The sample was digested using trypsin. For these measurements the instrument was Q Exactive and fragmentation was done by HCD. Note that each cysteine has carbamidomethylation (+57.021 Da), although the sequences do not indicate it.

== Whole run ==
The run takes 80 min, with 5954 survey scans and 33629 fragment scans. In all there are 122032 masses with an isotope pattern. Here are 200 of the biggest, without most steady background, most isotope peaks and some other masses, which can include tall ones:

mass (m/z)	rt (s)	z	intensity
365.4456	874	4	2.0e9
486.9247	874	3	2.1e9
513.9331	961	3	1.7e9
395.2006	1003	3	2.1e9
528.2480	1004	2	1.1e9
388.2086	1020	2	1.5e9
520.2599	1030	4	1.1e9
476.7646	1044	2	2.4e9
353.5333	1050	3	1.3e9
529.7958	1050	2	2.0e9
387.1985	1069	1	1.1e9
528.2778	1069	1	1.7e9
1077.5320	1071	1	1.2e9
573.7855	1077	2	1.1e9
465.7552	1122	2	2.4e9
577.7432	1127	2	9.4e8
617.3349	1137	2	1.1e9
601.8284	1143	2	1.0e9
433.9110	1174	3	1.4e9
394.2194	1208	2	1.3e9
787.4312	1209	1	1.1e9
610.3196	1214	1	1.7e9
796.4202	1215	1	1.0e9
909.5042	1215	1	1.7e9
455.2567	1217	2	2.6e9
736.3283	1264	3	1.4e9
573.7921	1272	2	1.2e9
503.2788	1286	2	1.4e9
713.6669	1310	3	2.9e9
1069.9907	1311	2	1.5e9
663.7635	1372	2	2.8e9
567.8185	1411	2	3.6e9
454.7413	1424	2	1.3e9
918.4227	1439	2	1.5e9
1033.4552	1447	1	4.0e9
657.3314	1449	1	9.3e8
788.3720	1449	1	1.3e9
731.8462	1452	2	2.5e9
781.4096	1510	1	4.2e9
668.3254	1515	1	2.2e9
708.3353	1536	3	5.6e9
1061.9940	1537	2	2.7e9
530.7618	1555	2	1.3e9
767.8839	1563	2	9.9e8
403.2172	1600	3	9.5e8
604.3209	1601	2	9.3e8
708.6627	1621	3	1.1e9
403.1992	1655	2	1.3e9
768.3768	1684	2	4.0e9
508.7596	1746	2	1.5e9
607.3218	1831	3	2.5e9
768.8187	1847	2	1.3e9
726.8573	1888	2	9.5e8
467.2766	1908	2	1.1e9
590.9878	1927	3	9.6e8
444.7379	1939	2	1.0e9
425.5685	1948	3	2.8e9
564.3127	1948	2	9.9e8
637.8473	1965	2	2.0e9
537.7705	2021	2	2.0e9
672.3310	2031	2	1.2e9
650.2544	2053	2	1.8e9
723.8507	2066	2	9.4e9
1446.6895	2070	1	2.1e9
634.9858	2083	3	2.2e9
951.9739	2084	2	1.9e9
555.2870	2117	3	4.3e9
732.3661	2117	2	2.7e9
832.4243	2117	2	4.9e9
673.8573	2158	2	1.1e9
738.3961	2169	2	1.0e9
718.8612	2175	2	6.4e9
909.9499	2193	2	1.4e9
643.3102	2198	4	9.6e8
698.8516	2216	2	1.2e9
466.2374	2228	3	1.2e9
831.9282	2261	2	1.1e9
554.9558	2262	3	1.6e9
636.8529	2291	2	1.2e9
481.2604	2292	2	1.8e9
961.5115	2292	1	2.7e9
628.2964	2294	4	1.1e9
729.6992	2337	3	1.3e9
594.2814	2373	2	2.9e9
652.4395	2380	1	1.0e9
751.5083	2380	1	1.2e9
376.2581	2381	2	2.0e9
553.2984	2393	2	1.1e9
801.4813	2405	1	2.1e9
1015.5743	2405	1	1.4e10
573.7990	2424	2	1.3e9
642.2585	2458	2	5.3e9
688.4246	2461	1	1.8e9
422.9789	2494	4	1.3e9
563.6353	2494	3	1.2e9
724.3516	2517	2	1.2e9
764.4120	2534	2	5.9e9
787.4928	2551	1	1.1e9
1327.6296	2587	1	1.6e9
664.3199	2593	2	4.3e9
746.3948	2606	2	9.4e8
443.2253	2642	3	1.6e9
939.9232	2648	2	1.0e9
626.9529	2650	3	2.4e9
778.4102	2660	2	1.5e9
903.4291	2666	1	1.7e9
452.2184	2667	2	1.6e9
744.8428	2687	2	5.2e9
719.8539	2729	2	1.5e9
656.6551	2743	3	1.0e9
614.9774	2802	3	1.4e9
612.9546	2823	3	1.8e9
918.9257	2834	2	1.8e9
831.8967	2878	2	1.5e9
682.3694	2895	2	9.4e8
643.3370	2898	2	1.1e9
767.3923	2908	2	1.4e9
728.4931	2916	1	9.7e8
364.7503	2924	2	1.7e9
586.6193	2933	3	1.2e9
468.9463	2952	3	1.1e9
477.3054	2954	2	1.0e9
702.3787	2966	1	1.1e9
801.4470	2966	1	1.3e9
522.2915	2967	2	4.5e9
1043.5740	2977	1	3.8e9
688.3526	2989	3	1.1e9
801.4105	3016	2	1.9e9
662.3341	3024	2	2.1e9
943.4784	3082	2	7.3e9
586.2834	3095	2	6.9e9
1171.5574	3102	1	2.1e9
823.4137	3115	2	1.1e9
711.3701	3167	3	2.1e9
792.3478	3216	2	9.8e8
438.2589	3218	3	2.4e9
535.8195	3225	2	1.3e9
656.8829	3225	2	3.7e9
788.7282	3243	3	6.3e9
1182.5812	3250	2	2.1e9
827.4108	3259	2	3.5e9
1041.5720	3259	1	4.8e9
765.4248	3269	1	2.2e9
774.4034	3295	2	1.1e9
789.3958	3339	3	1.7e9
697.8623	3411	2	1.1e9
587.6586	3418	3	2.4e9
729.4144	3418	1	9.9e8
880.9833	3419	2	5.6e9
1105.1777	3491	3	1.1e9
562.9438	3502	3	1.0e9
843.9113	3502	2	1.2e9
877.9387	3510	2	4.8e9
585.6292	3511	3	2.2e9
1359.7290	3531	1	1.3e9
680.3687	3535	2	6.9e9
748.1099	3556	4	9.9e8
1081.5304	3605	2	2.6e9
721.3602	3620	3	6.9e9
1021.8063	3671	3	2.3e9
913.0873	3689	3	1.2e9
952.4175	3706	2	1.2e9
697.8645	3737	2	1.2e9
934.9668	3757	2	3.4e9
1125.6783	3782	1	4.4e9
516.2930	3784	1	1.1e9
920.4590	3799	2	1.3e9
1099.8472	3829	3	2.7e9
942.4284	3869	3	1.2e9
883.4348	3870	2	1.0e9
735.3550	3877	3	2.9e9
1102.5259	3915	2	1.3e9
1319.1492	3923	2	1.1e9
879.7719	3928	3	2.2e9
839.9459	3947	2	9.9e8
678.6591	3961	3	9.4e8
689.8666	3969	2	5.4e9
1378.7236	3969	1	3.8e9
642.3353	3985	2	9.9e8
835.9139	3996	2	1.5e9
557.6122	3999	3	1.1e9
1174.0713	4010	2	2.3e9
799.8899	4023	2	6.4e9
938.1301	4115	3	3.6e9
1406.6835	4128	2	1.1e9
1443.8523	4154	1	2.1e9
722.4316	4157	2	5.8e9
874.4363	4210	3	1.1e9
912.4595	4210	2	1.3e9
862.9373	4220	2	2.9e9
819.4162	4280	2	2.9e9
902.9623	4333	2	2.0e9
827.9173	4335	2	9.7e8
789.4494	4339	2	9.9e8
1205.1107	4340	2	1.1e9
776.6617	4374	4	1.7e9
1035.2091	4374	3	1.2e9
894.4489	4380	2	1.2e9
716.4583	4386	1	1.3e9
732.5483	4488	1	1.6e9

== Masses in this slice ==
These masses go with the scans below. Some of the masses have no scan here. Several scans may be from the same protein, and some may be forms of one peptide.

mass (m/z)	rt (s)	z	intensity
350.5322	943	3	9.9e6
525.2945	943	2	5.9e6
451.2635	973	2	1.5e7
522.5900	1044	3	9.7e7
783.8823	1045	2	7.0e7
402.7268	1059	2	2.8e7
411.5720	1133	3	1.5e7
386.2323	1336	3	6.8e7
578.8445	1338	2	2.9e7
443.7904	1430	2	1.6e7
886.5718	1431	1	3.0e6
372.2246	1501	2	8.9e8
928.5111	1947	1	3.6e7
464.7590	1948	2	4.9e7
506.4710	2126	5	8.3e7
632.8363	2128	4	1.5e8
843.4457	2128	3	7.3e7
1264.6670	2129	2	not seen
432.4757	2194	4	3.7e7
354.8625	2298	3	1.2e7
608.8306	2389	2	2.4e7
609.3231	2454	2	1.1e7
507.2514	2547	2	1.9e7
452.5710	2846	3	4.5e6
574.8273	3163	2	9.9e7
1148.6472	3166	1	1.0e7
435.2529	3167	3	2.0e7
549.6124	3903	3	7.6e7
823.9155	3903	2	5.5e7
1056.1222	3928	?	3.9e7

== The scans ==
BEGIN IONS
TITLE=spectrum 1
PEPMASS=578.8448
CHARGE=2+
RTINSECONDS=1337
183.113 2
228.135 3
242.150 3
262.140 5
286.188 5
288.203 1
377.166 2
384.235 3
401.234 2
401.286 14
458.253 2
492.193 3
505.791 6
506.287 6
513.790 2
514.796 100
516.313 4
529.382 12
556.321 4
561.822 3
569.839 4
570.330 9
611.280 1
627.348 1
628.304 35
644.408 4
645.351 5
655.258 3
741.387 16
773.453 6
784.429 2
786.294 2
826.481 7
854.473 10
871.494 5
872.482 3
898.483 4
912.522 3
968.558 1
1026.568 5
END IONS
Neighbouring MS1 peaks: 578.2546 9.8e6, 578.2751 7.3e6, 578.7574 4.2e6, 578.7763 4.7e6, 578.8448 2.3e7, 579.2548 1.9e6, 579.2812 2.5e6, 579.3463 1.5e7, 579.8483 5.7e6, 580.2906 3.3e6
Assignment: LNREDLLRK (99%)
Fragment assignments:
mz,ion
628.304,b5
741.387,b6
529.382,y4
854.473,b7
570.330,precursor-NH3 2+
826.481,a7
505.791,b8 2+
773.453,y6
1026.568,y8-NH3
286.188,y2-NH3
644.408,y5
569.839,precursor-H2O 2+
384.235,b3
228.135,b2
912.522,y7-NH3
513.790,y8-NH3 2+
611.280,b5-NH3
Likely interfering peptide: LQQMYDDDK [z=2] - b2 242.150, y2 262.140, y3 377.166, y4 492.193, y5 655.258, y6 786.294

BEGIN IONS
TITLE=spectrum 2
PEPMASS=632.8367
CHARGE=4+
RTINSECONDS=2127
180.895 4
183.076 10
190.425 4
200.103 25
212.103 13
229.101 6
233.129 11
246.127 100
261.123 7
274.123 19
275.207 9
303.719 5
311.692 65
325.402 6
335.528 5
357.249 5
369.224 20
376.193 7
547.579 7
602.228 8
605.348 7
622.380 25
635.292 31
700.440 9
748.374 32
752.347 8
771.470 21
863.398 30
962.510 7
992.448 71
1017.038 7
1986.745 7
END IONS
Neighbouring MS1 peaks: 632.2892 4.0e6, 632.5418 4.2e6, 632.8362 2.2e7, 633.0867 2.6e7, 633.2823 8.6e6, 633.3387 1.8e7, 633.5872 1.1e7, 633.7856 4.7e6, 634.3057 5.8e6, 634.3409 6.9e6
Assignment: AQVSGQGDSLHEHIANLAGSPAIKK (60%)
Fragment assignments:
mz,ion
200.103,b2
771.470,y8
183.076,b2-NH3
700.440,y7
275.207,y2

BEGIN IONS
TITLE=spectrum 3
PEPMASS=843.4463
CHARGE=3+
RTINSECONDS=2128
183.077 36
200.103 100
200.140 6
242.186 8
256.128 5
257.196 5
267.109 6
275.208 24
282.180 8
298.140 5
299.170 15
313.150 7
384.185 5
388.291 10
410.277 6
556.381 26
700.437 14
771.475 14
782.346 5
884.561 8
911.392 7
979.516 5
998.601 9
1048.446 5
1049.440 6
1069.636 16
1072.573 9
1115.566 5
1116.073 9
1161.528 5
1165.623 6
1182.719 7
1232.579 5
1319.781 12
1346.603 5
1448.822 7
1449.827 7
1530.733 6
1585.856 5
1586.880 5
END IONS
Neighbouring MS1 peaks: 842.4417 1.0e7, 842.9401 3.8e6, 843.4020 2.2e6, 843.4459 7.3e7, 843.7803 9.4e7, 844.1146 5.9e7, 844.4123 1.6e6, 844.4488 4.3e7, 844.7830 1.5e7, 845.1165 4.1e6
Assignment: AQVSGQGDSLHEHIANLAGSPAIKK (99%)
Fragment assignments:
mz,ion
200.103,b2
183.077,b2-NH3
556.381,y5
275.208,y2
1069.636,y11
299.170,b3
771.475,y8
700.437,y7
1319.781,y13
388.291,y3
998.601,y10
1116.073,y22 2+ 13C
282.180,internal PAI
242.186,internal IK
884.561,y9
1449.827,y14 13C
1182.719,y12
1448.822,y14
313.150,internal AGSP
410.277,internal PAIK
1530.733,b15
267.109,internal HE
1346.603,b13
1585.856,y15
1115.566,y22 2+
257.196,y2-H2O
979.516,y19 2+
256.128,internal SPA

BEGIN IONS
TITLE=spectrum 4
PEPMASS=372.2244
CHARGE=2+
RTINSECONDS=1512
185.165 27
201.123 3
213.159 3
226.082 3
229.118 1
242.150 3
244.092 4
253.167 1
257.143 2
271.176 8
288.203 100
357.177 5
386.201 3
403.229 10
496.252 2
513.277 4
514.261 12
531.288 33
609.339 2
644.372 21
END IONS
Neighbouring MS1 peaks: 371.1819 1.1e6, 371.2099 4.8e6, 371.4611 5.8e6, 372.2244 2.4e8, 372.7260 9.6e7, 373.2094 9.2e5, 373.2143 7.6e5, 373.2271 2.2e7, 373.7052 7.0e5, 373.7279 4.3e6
Assignment: VLATSPR (40%)
Fragment assignments:
mz,ion
531.288,y5
185.165,a2
644.372,y6
514.261,y5-NH3
357.177,internal ATSP
513.277,y5-H2O
213.159,b2
257.143,y5-H2O 2+

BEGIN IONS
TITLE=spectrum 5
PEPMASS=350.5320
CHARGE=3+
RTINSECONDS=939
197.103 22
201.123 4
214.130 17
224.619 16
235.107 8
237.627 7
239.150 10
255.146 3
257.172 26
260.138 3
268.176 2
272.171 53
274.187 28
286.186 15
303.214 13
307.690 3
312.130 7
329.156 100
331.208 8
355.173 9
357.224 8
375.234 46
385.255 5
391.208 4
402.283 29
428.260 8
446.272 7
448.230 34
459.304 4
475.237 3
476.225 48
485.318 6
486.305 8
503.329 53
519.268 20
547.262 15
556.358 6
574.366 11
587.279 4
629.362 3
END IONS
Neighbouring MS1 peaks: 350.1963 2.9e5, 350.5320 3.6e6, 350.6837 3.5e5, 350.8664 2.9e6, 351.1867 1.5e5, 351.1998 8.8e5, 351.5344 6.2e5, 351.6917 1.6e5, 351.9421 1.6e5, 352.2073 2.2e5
Assignment: GRDFATVRK (99%)
Fragment assignments:
mz,ion
329.156,b3
503.329,y4
476.225,b4
448.230,a4
402.283,y3
197.103,b2-NH3
519.268,a5
214.130,b2
286.186,y2-NH3
547.262,b5
303.214,y2
574.366,y5
357.224,internal TVR
428.260,internal ATVR
486.305,y4-NH3
312.130,b3-NH3
485.318,y4-H2O
556.358,y5-H2O
385.255,y3-NH3
201.123,internal TV

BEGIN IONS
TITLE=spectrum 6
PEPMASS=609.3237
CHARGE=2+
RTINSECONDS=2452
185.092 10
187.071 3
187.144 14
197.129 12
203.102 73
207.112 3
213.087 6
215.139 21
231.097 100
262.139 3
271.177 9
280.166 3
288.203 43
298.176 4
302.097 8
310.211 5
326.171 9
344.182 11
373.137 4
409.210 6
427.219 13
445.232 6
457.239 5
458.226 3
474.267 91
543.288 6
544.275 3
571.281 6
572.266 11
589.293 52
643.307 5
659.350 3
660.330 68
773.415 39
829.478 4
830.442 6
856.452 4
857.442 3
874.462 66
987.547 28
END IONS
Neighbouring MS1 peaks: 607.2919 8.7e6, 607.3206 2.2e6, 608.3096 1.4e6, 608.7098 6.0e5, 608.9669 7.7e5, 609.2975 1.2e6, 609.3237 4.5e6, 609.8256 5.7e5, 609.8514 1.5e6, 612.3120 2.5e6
Assignment: TEITLAN[+0.9840]GEIR (99%)
Fragment assignments:
mz,ion
231.097,b2
474.267,y4
203.102,a2
660.330,y6
874.462,y8
589.293,y5
288.203,y2
773.415,y7
987.547,y9
215.139,internal IT
187.144,internal IT-CO
427.219,b4-H2O
197.129,internal IT-H2O
344.182,b3
572.266,y5-NH3
271.177,y2-NH3
326.171,b3-H2O
302.097,internal N[+0.9840]GE
213.087,b2-H2O
445.232,b4
571.281,y5-H2O
643.307,y6-NH3
457.239,y4-NH3
373.137,internal AN[+0.9840]GE
856.452,y8-H2O
187.071,internal AN[+0.9840]
857.442,y8-NH3

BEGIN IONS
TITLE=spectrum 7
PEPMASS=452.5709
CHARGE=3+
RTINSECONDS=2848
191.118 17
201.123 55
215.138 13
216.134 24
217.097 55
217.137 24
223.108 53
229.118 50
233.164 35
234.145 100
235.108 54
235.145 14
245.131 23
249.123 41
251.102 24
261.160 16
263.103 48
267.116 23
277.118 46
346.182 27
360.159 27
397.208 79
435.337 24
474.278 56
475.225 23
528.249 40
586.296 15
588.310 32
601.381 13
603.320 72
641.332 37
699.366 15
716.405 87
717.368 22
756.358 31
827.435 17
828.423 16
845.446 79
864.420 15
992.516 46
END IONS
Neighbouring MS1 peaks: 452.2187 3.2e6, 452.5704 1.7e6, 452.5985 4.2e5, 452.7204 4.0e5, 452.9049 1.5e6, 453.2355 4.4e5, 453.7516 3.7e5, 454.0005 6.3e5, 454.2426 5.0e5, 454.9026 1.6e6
Assignment: YSLFELENGRK (99%)
Fragment assignments:
mz,ion
716.405,y6
845.446,y7
603.320,y5
474.278,y4
223.108,a2
992.516,y8
588.310,y10-NH3 2+
251.102,b2
827.435,y7-H2O
828.423,y7-NH3
864.420,b7-H2O
586.296,y5-NH3
Likely interfering peptide: FDLMYSK [z=2] - y2 234.145, b2 263.103, y3 397.208, y4 528.249, y5 641.332, y6 756.358

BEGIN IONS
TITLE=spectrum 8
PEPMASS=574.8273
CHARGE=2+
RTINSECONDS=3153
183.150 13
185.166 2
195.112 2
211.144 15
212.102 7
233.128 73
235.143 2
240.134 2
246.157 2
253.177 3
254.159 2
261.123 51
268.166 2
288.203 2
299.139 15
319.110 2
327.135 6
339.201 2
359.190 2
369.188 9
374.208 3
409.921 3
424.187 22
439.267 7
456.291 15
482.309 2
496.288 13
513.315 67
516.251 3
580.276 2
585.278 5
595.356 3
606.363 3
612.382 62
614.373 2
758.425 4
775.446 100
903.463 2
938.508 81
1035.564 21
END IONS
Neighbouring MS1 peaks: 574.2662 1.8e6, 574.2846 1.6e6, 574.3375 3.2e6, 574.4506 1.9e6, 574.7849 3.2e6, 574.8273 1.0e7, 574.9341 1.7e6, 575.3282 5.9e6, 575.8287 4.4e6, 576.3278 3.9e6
Assignment: IPYYVGPLAR (99%)
Fragment assignments:
mz,ion
775.446,y7
938.508,y8
233.128,internal PY-CO
513.315,y5
612.382,y6
261.123,internal PY
424.187,internal PYY
1035.564,y9
299.139,internal YY-CO
211.144,b2
456.291,y4
183.150,a2
496.288,y5-NH3
439.267,y4-NH3
327.135,internal YY
758.425,y7-NH3
374.208,b3
595.356,y6-NH3
339.201,internal GPLA
580.276,internal PYYVG
268.166,internal GPL
246.157,y2

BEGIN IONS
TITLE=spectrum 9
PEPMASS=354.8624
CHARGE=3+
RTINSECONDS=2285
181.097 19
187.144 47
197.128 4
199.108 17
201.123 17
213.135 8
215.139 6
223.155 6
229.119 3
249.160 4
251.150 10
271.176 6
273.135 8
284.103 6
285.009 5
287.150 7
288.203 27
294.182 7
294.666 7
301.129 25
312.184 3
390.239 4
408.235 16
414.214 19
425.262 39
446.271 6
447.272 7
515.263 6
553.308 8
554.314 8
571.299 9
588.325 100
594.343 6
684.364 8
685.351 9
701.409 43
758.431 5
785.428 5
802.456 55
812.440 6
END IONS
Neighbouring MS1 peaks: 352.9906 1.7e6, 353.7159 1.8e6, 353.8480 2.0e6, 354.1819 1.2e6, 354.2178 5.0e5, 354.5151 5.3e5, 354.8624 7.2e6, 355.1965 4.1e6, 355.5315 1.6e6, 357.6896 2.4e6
Assignment: YPTIYHLR (99%)
Fragment assignments:
mz,ion
588.325,y4
802.456,y6
187.144,internal TI-CO
701.409,y5
425.262,y3
288.203,y2
301.129,internal YH
414.214,internal IYH
181.097,internal PT-H2O
199.108,internal PT
408.235,y3-NH3
251.150,internal HL
571.299,y4-NH3
213.135,y3 2+
273.135,internal YH-CO
294.666,y4 2+
223.155,internal HL-CO
271.176,y2-NH3
515.263,internal TIYH
215.139,internal TI
785.428,y6-NH3
197.128,internal TI-H2O

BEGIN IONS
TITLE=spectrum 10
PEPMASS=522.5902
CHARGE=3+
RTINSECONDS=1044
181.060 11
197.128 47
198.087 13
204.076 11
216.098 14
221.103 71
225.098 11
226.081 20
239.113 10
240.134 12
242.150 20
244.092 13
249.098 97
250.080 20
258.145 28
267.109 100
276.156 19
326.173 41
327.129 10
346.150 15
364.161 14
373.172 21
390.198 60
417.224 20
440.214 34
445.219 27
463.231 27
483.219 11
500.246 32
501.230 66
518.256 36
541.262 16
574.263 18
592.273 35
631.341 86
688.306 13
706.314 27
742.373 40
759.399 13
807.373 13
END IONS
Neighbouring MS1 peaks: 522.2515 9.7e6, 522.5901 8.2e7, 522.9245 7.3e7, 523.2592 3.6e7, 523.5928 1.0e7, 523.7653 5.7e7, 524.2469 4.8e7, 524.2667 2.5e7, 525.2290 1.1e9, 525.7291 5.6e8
Assignment: EHPVENTQLQNEK (99%)
Fragment assignments:
mz,ion
267.109,b2
249.098,b2-H2O
631.341,y5
501.230,y4-NH3
390.198,y3
197.128,internal PV
326.173,internal PVE
742.373,y6-NH3
518.256,y4
592.273,b5
440.214,internal PVEN
500.246,y4-H2O
258.145,y2-H2O
706.314,b6
463.231,b4
445.219,b4-H2O
373.172,y3-NH3
226.081,internal EN-H2O
242.150,internal QL
276.156,y2
574.263,b5-H2O
541.262,internal PVENT
346.150,b3-H2O
216.098,internal NT
364.161,b3
244.092,internal EN
759.399,y6
688.306,b6-H2O
198.087,internal NT-H2O
239.113,a2

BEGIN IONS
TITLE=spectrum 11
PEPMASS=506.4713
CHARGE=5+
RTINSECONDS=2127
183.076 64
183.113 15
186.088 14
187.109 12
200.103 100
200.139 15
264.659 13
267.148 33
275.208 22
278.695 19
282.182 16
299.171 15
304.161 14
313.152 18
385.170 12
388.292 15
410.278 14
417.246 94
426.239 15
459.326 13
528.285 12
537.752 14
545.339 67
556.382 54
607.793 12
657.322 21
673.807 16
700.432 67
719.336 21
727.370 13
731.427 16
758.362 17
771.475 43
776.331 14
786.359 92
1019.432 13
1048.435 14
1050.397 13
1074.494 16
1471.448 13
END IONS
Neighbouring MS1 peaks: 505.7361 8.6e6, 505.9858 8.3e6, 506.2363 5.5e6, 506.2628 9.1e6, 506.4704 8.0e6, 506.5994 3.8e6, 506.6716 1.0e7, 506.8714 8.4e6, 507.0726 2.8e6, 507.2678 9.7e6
The same neutral mass as scan 3, at another charge and at about the same time. Recurring here: that scan's b2, b3, y2, y3, y5, y7 and y8.
Assignment: AQVSGQGDSLHEHIANLAGSPAIKK (90%)
Fragment assignments:
mz,ion
200.103,b2
700.432,y7
183.076,b2-NH3
556.382,y5
771.475,y8
275.208,y2
278.695,y5 2+
313.152,internal AGSP
673.807,b13 2+
282.182,internal PAI
388.292,y3
299.171,b3
410.278,internal PAIK
459.326,y4

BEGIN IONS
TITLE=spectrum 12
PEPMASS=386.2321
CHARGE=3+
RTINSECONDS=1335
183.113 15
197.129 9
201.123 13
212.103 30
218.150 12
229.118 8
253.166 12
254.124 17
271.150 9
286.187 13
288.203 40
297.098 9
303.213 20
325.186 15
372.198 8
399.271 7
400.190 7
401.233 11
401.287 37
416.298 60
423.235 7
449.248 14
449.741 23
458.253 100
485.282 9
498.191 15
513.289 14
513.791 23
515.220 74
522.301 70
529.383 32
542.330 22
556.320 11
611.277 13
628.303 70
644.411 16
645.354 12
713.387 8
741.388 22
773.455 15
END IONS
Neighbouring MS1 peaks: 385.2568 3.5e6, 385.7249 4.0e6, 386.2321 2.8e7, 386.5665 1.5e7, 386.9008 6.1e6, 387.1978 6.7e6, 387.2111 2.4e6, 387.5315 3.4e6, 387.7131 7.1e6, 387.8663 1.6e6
The same neutral mass as scan 1, at another charge and at about the same time. The peaks in common include scan 1's b5, b6, y4, y5 and y6.
Assignment: LNREDLLRK (99%)
Fragment assignments:
mz,ion
515.220,internal NRED
628.303,b5
522.301,y8 2+
416.298,y3
529.383,y4
513.791,y8-NH3 2+
741.388,b6
303.213,y2
644.411,y5
773.455,y6
286.187,y2-NH3
611.277,b5-NH3
201.123,internal DL-CO
271.150,internal NR
229.118,internal DL
399.271,y3-NH3
400.190,internal NRE

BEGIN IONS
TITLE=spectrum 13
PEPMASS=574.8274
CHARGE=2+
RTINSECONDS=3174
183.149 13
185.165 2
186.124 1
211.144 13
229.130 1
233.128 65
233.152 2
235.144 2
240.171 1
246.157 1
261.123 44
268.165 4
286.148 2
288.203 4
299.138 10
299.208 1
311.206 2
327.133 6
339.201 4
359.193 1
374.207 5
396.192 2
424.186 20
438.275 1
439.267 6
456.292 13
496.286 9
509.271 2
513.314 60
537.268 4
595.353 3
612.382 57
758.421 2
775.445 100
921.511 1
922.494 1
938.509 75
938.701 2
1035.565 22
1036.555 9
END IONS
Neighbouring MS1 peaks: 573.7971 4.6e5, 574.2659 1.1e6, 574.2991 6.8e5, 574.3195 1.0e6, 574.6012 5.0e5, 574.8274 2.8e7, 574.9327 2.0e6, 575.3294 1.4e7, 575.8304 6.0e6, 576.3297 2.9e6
The same precursor as scan 8 and at about the same time. Shared peaks include scan 8's b3, y2, y4, y5, y6, y7, y8 and y9.
Assignment: IPYYVGPLAR (99%)
Fragment assignments:
mz,ion
775.445,y7
938.509,y8
233.128,internal PY-CO
513.314,y5
612.382,y6
261.123,internal PY
1035.565,y9
424.186,internal PYY
183.149,a2
456.292,y4
211.144,b2
299.138,internal YY-CO
496.286,y5-NH3
327.133,internal YY
439.267,y4-NH3
374.207,b3
268.165,internal GPL
339.201,internal GPLA
537.268,b4
595.353,y6-NH3
758.421,y7-NH3
229.130,y2-NH3
246.157,y2

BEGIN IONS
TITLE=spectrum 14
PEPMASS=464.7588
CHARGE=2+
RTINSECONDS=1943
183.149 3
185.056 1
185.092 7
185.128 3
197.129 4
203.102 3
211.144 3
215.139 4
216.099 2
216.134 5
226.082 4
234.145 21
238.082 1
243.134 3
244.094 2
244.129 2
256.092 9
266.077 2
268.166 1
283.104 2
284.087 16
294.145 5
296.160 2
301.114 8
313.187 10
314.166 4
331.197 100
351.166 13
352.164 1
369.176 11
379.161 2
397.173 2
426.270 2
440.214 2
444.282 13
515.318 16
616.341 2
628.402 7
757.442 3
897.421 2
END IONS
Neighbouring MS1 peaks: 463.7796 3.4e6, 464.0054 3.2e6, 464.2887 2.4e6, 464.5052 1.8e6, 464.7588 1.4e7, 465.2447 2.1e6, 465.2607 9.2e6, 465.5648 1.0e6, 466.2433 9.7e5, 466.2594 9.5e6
Assignment: GNELALPSK (99%)
Fragment assignments:
mz,ion
331.197,y3
234.145,y2
515.318,y5
284.087,b3-NH3
444.282,y4
313.187,y3-H2O
301.114,b3
628.402,y6
185.092,internal PS
216.134,y2-H2O
215.139,internal EL-CO
226.082,internal NE-H2O
185.128,internal LA
183.149,internal LP-CO
211.144,internal LP
243.134,internal EL
757.442,y7
397.173,b4-NH3
244.094,internal NE
426.270,y4-H2O
283.104,b3-H2O
216.099,internal NE-CO

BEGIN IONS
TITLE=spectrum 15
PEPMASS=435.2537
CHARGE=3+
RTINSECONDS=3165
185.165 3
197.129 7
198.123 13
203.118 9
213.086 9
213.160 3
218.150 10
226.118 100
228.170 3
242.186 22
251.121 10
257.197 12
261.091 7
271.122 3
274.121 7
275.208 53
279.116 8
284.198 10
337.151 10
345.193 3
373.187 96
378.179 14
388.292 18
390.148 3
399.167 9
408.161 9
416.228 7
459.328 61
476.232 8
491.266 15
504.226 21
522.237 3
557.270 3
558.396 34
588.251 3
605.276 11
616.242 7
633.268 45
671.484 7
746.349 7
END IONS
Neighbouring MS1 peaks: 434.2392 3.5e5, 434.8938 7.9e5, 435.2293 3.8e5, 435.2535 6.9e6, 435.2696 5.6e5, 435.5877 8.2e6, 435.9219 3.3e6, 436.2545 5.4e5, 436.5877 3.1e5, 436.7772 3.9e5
Assignment: SSISEDIAIIKK (30%)
Fragment assignments:
mz,ion
275.208,y2
504.226,b5
388.292,y3
257.197,y2-H2O
476.232,a5

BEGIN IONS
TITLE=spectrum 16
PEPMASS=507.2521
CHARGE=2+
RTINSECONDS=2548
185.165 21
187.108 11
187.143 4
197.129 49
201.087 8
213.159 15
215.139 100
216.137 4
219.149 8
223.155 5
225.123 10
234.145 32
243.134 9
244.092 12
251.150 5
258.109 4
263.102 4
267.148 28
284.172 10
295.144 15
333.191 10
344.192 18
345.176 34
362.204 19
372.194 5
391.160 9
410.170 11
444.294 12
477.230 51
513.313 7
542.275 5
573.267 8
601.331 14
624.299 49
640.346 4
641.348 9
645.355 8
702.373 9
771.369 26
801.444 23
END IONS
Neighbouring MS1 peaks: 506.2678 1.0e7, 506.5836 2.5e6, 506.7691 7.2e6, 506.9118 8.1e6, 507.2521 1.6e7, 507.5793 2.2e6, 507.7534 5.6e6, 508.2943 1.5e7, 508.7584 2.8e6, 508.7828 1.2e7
Assignment: EIFFDQSK (99%)
Fragment assignments:
mz,ion
215.139,a2
477.230,y4
624.299,y5
345.176,y3-NH3
234.145,y2
267.148,internal FF-CO
771.369,y6
362.204,y3
344.192,y3-H2O
295.144,internal FF
244.092,internal DQ
410.170,internal FFD
225.123,b2-H2O
391.160,internal FDQ
243.134,b2
372.194,b3-H2O
216.137,y2-H2O
263.102,internal FD

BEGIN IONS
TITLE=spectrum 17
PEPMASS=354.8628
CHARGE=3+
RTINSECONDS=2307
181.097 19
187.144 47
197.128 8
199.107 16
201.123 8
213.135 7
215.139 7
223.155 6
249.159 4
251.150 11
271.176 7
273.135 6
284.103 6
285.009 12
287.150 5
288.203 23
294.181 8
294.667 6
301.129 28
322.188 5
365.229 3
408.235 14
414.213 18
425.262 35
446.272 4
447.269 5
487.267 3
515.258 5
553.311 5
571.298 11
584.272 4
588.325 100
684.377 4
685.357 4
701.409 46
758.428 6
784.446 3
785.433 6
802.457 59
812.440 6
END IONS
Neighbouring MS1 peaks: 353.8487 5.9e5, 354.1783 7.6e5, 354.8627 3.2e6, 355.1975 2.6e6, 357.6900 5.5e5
Same precursor as scan 9 and at about the same time. Recurring here: that scan's y2, y3, y3 2+, y4, y4 2+, y5 and y6.
Assignment: YPTIYHLR (99%)
Fragment assignments:
mz,ion
588.325,y4
802.457,y6
187.144,internal TI-CO
701.409,y5
425.262,y3
301.129,internal YH
288.203,y2
181.097,internal PT-H2O
414.213,internal IYH
199.107,internal PT
408.235,y3-NH3
251.150,internal HL
571.298,y4-NH3
197.128,internal TI-H2O
271.176,y2-NH3
213.135,y3 2+
215.139,internal TI
294.667,y4 2+
785.433,y6-NH3
223.155,internal HL-CO
273.135,internal YH-CO
515.258,internal TIYH
684.377,y5-NH3
784.446,y6-H2O

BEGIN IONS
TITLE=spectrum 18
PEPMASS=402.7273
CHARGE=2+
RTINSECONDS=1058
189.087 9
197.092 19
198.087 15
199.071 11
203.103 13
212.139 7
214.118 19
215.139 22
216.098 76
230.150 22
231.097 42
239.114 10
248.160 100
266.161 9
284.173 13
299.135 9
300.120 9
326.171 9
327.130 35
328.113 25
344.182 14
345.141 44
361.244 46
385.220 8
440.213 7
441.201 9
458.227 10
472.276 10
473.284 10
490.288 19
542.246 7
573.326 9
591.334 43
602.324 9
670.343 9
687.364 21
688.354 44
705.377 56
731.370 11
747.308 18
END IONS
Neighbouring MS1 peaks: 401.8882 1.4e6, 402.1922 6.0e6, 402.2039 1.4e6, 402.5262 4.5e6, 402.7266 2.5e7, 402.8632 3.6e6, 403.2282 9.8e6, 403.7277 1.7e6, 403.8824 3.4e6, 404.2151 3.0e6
Assignment: VNTEITK (99%)
Fragment assignments:
mz,ion
248.160,y2
216.098,internal NT
705.377,y6
361.244,y3
345.141,internal NTE
688.354,y6-NH3
591.334,y5
231.097,internal TE
327.130,internal NTE-H2O
230.150,y2-H2O
215.139,internal IT
687.364,y6-H2O
197.092,b2-NH3
490.288,y4
214.118,b2
198.087,internal NT-H2O
344.182,internal TEI
203.103,internal TE-CO
472.276,y4-H2O
458.227,internal NTEI
326.171,internal TEI-H2O
573.326,y5-H2O

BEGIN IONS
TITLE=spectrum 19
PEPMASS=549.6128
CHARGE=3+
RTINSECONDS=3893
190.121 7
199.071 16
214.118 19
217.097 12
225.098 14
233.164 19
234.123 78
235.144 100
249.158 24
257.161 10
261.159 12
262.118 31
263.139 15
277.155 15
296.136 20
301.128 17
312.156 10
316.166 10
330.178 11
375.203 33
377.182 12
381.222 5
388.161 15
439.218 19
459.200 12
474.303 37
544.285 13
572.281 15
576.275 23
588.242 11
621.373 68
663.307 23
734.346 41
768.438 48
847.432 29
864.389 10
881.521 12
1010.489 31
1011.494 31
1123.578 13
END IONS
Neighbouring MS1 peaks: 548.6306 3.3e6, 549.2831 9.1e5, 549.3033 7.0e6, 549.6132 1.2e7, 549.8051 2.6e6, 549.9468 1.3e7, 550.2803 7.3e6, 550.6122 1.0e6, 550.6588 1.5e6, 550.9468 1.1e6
Assignment: YVNFLYLASHYEK (99%)
Fragment assignments:
mz,ion
235.144,a2
734.346,y6
375.203,internal NFL
1011.494,y8 13C
1010.489,y8
847.432,y7
576.275,y4
663.307,y5
296.136,internal ASH
439.218,y3
388.161,internal SHY
263.139,b2
1123.578,y9
459.200,internal ASHY
377.182,b3
Likely interfering peptide: ESLFFTVVR [z=2] - y4 474.303, y5 621.373, y6 768.438, y7 881.521

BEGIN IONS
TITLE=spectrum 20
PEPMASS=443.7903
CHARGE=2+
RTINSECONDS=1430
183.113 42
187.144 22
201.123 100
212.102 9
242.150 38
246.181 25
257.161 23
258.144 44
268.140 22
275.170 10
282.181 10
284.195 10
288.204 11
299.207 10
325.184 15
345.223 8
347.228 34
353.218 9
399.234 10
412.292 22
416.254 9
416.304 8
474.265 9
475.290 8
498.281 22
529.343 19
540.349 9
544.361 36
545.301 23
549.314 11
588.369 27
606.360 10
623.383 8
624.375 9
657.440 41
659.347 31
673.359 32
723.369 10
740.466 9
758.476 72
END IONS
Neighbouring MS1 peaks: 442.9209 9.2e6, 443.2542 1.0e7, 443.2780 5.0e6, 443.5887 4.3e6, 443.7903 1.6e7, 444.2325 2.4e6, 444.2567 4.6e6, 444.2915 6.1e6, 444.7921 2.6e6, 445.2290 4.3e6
Assignment: KGILQTVK (99%)
Fragment assignments:
mz,ion
758.476,y7
347.228,y3
588.369,y5
246.181,y2
412.292,b4
282.181,b3-NH3
284.195,internal GIL
299.207,b3
740.466,b7
624.375,b6-NH3
540.349,b5
623.383,b6-H2O
475.290,y4

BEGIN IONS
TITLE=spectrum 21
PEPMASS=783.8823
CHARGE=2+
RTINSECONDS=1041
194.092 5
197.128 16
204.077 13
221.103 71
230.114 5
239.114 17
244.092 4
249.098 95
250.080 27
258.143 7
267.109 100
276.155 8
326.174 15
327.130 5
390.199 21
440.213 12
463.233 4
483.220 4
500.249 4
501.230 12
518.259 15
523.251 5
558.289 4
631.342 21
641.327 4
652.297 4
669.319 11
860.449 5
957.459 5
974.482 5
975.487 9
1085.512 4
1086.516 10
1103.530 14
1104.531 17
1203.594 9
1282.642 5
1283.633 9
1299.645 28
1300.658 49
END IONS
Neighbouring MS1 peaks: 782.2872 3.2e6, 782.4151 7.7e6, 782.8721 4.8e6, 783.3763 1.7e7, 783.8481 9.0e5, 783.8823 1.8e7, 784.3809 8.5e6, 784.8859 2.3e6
Assignment: EHPVENTQLQNEK isolated at M+1 (98%)
Fragment assignments:
mz,ion
267.109,b2
249.098,b2-H2O
1300.658,y11 13C
1299.645,y11
631.342,y5
390.199,y3
1104.531,y9 13C
239.114,a2
197.128,internal PV
326.174,internal PVE
518.259,y4
1103.530,y9
501.230,y4-NH3
440.213,internal PVEN
669.319,internal PVENTQ
1086.516,y9-NH3
975.487,y8 13C
276.155,y2
258.143,y2-H2O
1282.642,y11-NH3
860.449,y7
974.482,y8
230.114,internal TQ
957.459,y8-NH3
500.249,y4-H2O
244.092,internal EN
463.233,b4
1085.512,y9-H2O
641.327,y11-H2O 2+

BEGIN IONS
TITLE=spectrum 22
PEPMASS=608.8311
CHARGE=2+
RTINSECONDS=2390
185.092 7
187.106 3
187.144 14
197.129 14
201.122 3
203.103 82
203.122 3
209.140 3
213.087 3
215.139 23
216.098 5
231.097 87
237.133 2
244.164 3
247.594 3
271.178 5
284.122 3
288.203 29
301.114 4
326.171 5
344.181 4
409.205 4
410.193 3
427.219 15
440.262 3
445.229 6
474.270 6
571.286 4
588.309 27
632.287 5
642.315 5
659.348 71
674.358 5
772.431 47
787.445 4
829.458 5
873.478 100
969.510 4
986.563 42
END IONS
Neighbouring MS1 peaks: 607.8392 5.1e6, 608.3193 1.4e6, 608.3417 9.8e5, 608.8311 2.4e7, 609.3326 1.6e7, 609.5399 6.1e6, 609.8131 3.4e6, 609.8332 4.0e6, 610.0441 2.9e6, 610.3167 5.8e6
Compared with scan 6, the neutral mass is about 0.99 Da lighter. Shared peaks include that scan's b2, b3, b4, y2 and y4. Moved by the same mass: scan 6's y5 to 588.309, y6 to 659.348, y7 to 772.431, y8 to 873.478, y9 to 986.563.
Assignment: TEITLANGEIR (99%)
Fragment assignments:
mz,ion
873.478,y8
231.097,b2
203.103,a2
659.348,y6
772.431,y7
986.563,y9
288.203,y2
588.309,y5
215.139,internal IT
427.219,b4-H2O
197.129,internal IT-H2O
187.144,internal IT-CO
445.229,b4
474.270,y4
271.178,y2-NH3
326.171,b3-H2O
642.315,y6-NH3
301.114,internal NGE
571.286,y5-NH3
344.181,b3
213.087,b2-H2O

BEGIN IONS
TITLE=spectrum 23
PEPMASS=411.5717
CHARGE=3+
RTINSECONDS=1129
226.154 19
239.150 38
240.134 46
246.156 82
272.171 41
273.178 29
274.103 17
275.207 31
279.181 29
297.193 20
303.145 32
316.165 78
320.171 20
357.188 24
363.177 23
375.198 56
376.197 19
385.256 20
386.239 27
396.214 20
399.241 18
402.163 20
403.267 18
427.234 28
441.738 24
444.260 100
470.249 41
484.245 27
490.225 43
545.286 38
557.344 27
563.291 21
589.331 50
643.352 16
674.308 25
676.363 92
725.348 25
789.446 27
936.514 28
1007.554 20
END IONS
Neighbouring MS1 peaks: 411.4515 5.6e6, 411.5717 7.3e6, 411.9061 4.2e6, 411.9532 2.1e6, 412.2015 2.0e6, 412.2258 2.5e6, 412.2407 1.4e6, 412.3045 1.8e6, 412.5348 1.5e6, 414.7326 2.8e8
Assignment: KPAFLSGEQKK (99%)
Fragment assignments:
mz,ion
444.260,b4
676.363,y6
316.165,internal PAF
589.331,y5
275.207,y2
936.514,y8
427.234,b4-NH3
789.446,y7
386.239,y3-NH3
557.344,b5
1007.554,y9
385.256,y3-H2O
297.193,b3
402.163,internal SGEQ
226.154,b2
403.267,y3
274.103,internal SGE

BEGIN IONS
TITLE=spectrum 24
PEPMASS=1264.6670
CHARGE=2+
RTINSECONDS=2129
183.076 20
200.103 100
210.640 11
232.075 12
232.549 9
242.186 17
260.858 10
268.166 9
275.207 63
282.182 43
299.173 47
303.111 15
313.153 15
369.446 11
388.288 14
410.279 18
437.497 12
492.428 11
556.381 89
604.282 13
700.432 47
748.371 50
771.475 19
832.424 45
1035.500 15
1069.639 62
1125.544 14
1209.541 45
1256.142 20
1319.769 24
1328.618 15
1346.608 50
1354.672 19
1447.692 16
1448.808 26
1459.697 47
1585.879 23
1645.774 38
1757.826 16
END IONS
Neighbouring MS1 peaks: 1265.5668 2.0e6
Same neutral mass as scan 11, in a different charge state and at about the same time. Recurring here: that scan's b2, b3, y2, y3, y5, y7 and y8.
Assignment: AQVSGQGDSLHEHIANLAGSPAIKK (99%)
Fragment assignments:
mz,ion
200.103,b2
556.381,y5
275.207,y2
1069.639,y11
1346.608,b13
700.432,y7
1459.697,b14
299.173,b3
1209.541,b12
282.182,internal PAI
1448.808,y14
1319.769,y13
1585.879,y15
183.076,b2-NH3
1256.142,precursor-NH3 2+
771.475,y8
410.279,internal PAIK
242.186,internal IK
1757.826,b17
1035.500,b21 2+
1328.618,b13-H2O
313.153,internal AGSP
388.288,y3

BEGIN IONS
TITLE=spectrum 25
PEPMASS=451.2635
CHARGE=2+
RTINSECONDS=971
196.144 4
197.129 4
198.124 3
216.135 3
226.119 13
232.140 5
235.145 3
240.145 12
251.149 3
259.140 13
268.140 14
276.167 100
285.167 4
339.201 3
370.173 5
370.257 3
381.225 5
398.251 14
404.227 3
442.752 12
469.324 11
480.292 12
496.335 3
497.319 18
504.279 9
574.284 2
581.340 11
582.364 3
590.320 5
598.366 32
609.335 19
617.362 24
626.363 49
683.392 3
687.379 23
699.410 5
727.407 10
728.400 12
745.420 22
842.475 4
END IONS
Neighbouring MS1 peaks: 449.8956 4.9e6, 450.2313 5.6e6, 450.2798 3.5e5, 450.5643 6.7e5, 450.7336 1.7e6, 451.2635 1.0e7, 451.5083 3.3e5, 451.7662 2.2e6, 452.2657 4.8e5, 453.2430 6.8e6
Assignment: RQLVETR (99%)
Fragment assignments:
mz,ion
276.167,y2
626.363,b5
598.366,a5
617.362,y5
745.420,y6
609.335,b5-NH3
497.319,b4
398.251,b3
268.140,b2-NH3
259.140,y2-NH3
442.752,precursor-NH3 2+
480.292,b4-NH3
728.400,y6-NH3
469.324,a4
727.407,b6
504.279,y4
381.225,b3-NH3
699.410,a6
285.167,b2
370.257,a3

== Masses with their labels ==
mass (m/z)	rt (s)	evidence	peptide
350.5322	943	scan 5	GRDFATVRK
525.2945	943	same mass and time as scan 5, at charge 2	GRDFATVRK
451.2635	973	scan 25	RQLVETR
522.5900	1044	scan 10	EHPVENTQLQNEK
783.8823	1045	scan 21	EHPVENTQLQNEK isolated at M+1
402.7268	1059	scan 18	VNTEITK
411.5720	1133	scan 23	KPAFLSGEQKK
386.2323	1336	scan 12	LNREDLLRK
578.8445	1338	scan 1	LNREDLLRK
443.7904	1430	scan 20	KGILQTVK
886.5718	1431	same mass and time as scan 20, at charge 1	KGILQTVK
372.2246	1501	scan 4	VLATSPR (only a guess)
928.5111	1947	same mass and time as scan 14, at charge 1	GNELALPSK
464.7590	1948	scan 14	GNELALPSK
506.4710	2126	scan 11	AQVSGQGDSLHEHIANLAGSPAIKK
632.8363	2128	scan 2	AQVSGQGDSLHEHIANLAGSPAIKK (uncertain)
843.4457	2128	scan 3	AQVSGQGDSLHEHIANLAGSPAIKK
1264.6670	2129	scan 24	AQVSGQGDSLHEHIANLAGSPAIKK
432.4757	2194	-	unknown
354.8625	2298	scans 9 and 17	YPTIYHLR
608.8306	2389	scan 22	TEITLANGEIR
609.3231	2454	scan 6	TEITLAN[+0.9840]GEIR
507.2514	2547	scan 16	EIFFDQSK
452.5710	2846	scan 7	YSLFELENGRK
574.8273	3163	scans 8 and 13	IPYYVGPLAR
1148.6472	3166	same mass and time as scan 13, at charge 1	IPYYVGPLAR
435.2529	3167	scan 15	SSISEDIAIIKK (only a guess)
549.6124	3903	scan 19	YVNFLYLASHYEK
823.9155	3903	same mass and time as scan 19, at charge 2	YVNFLYLASHYEK
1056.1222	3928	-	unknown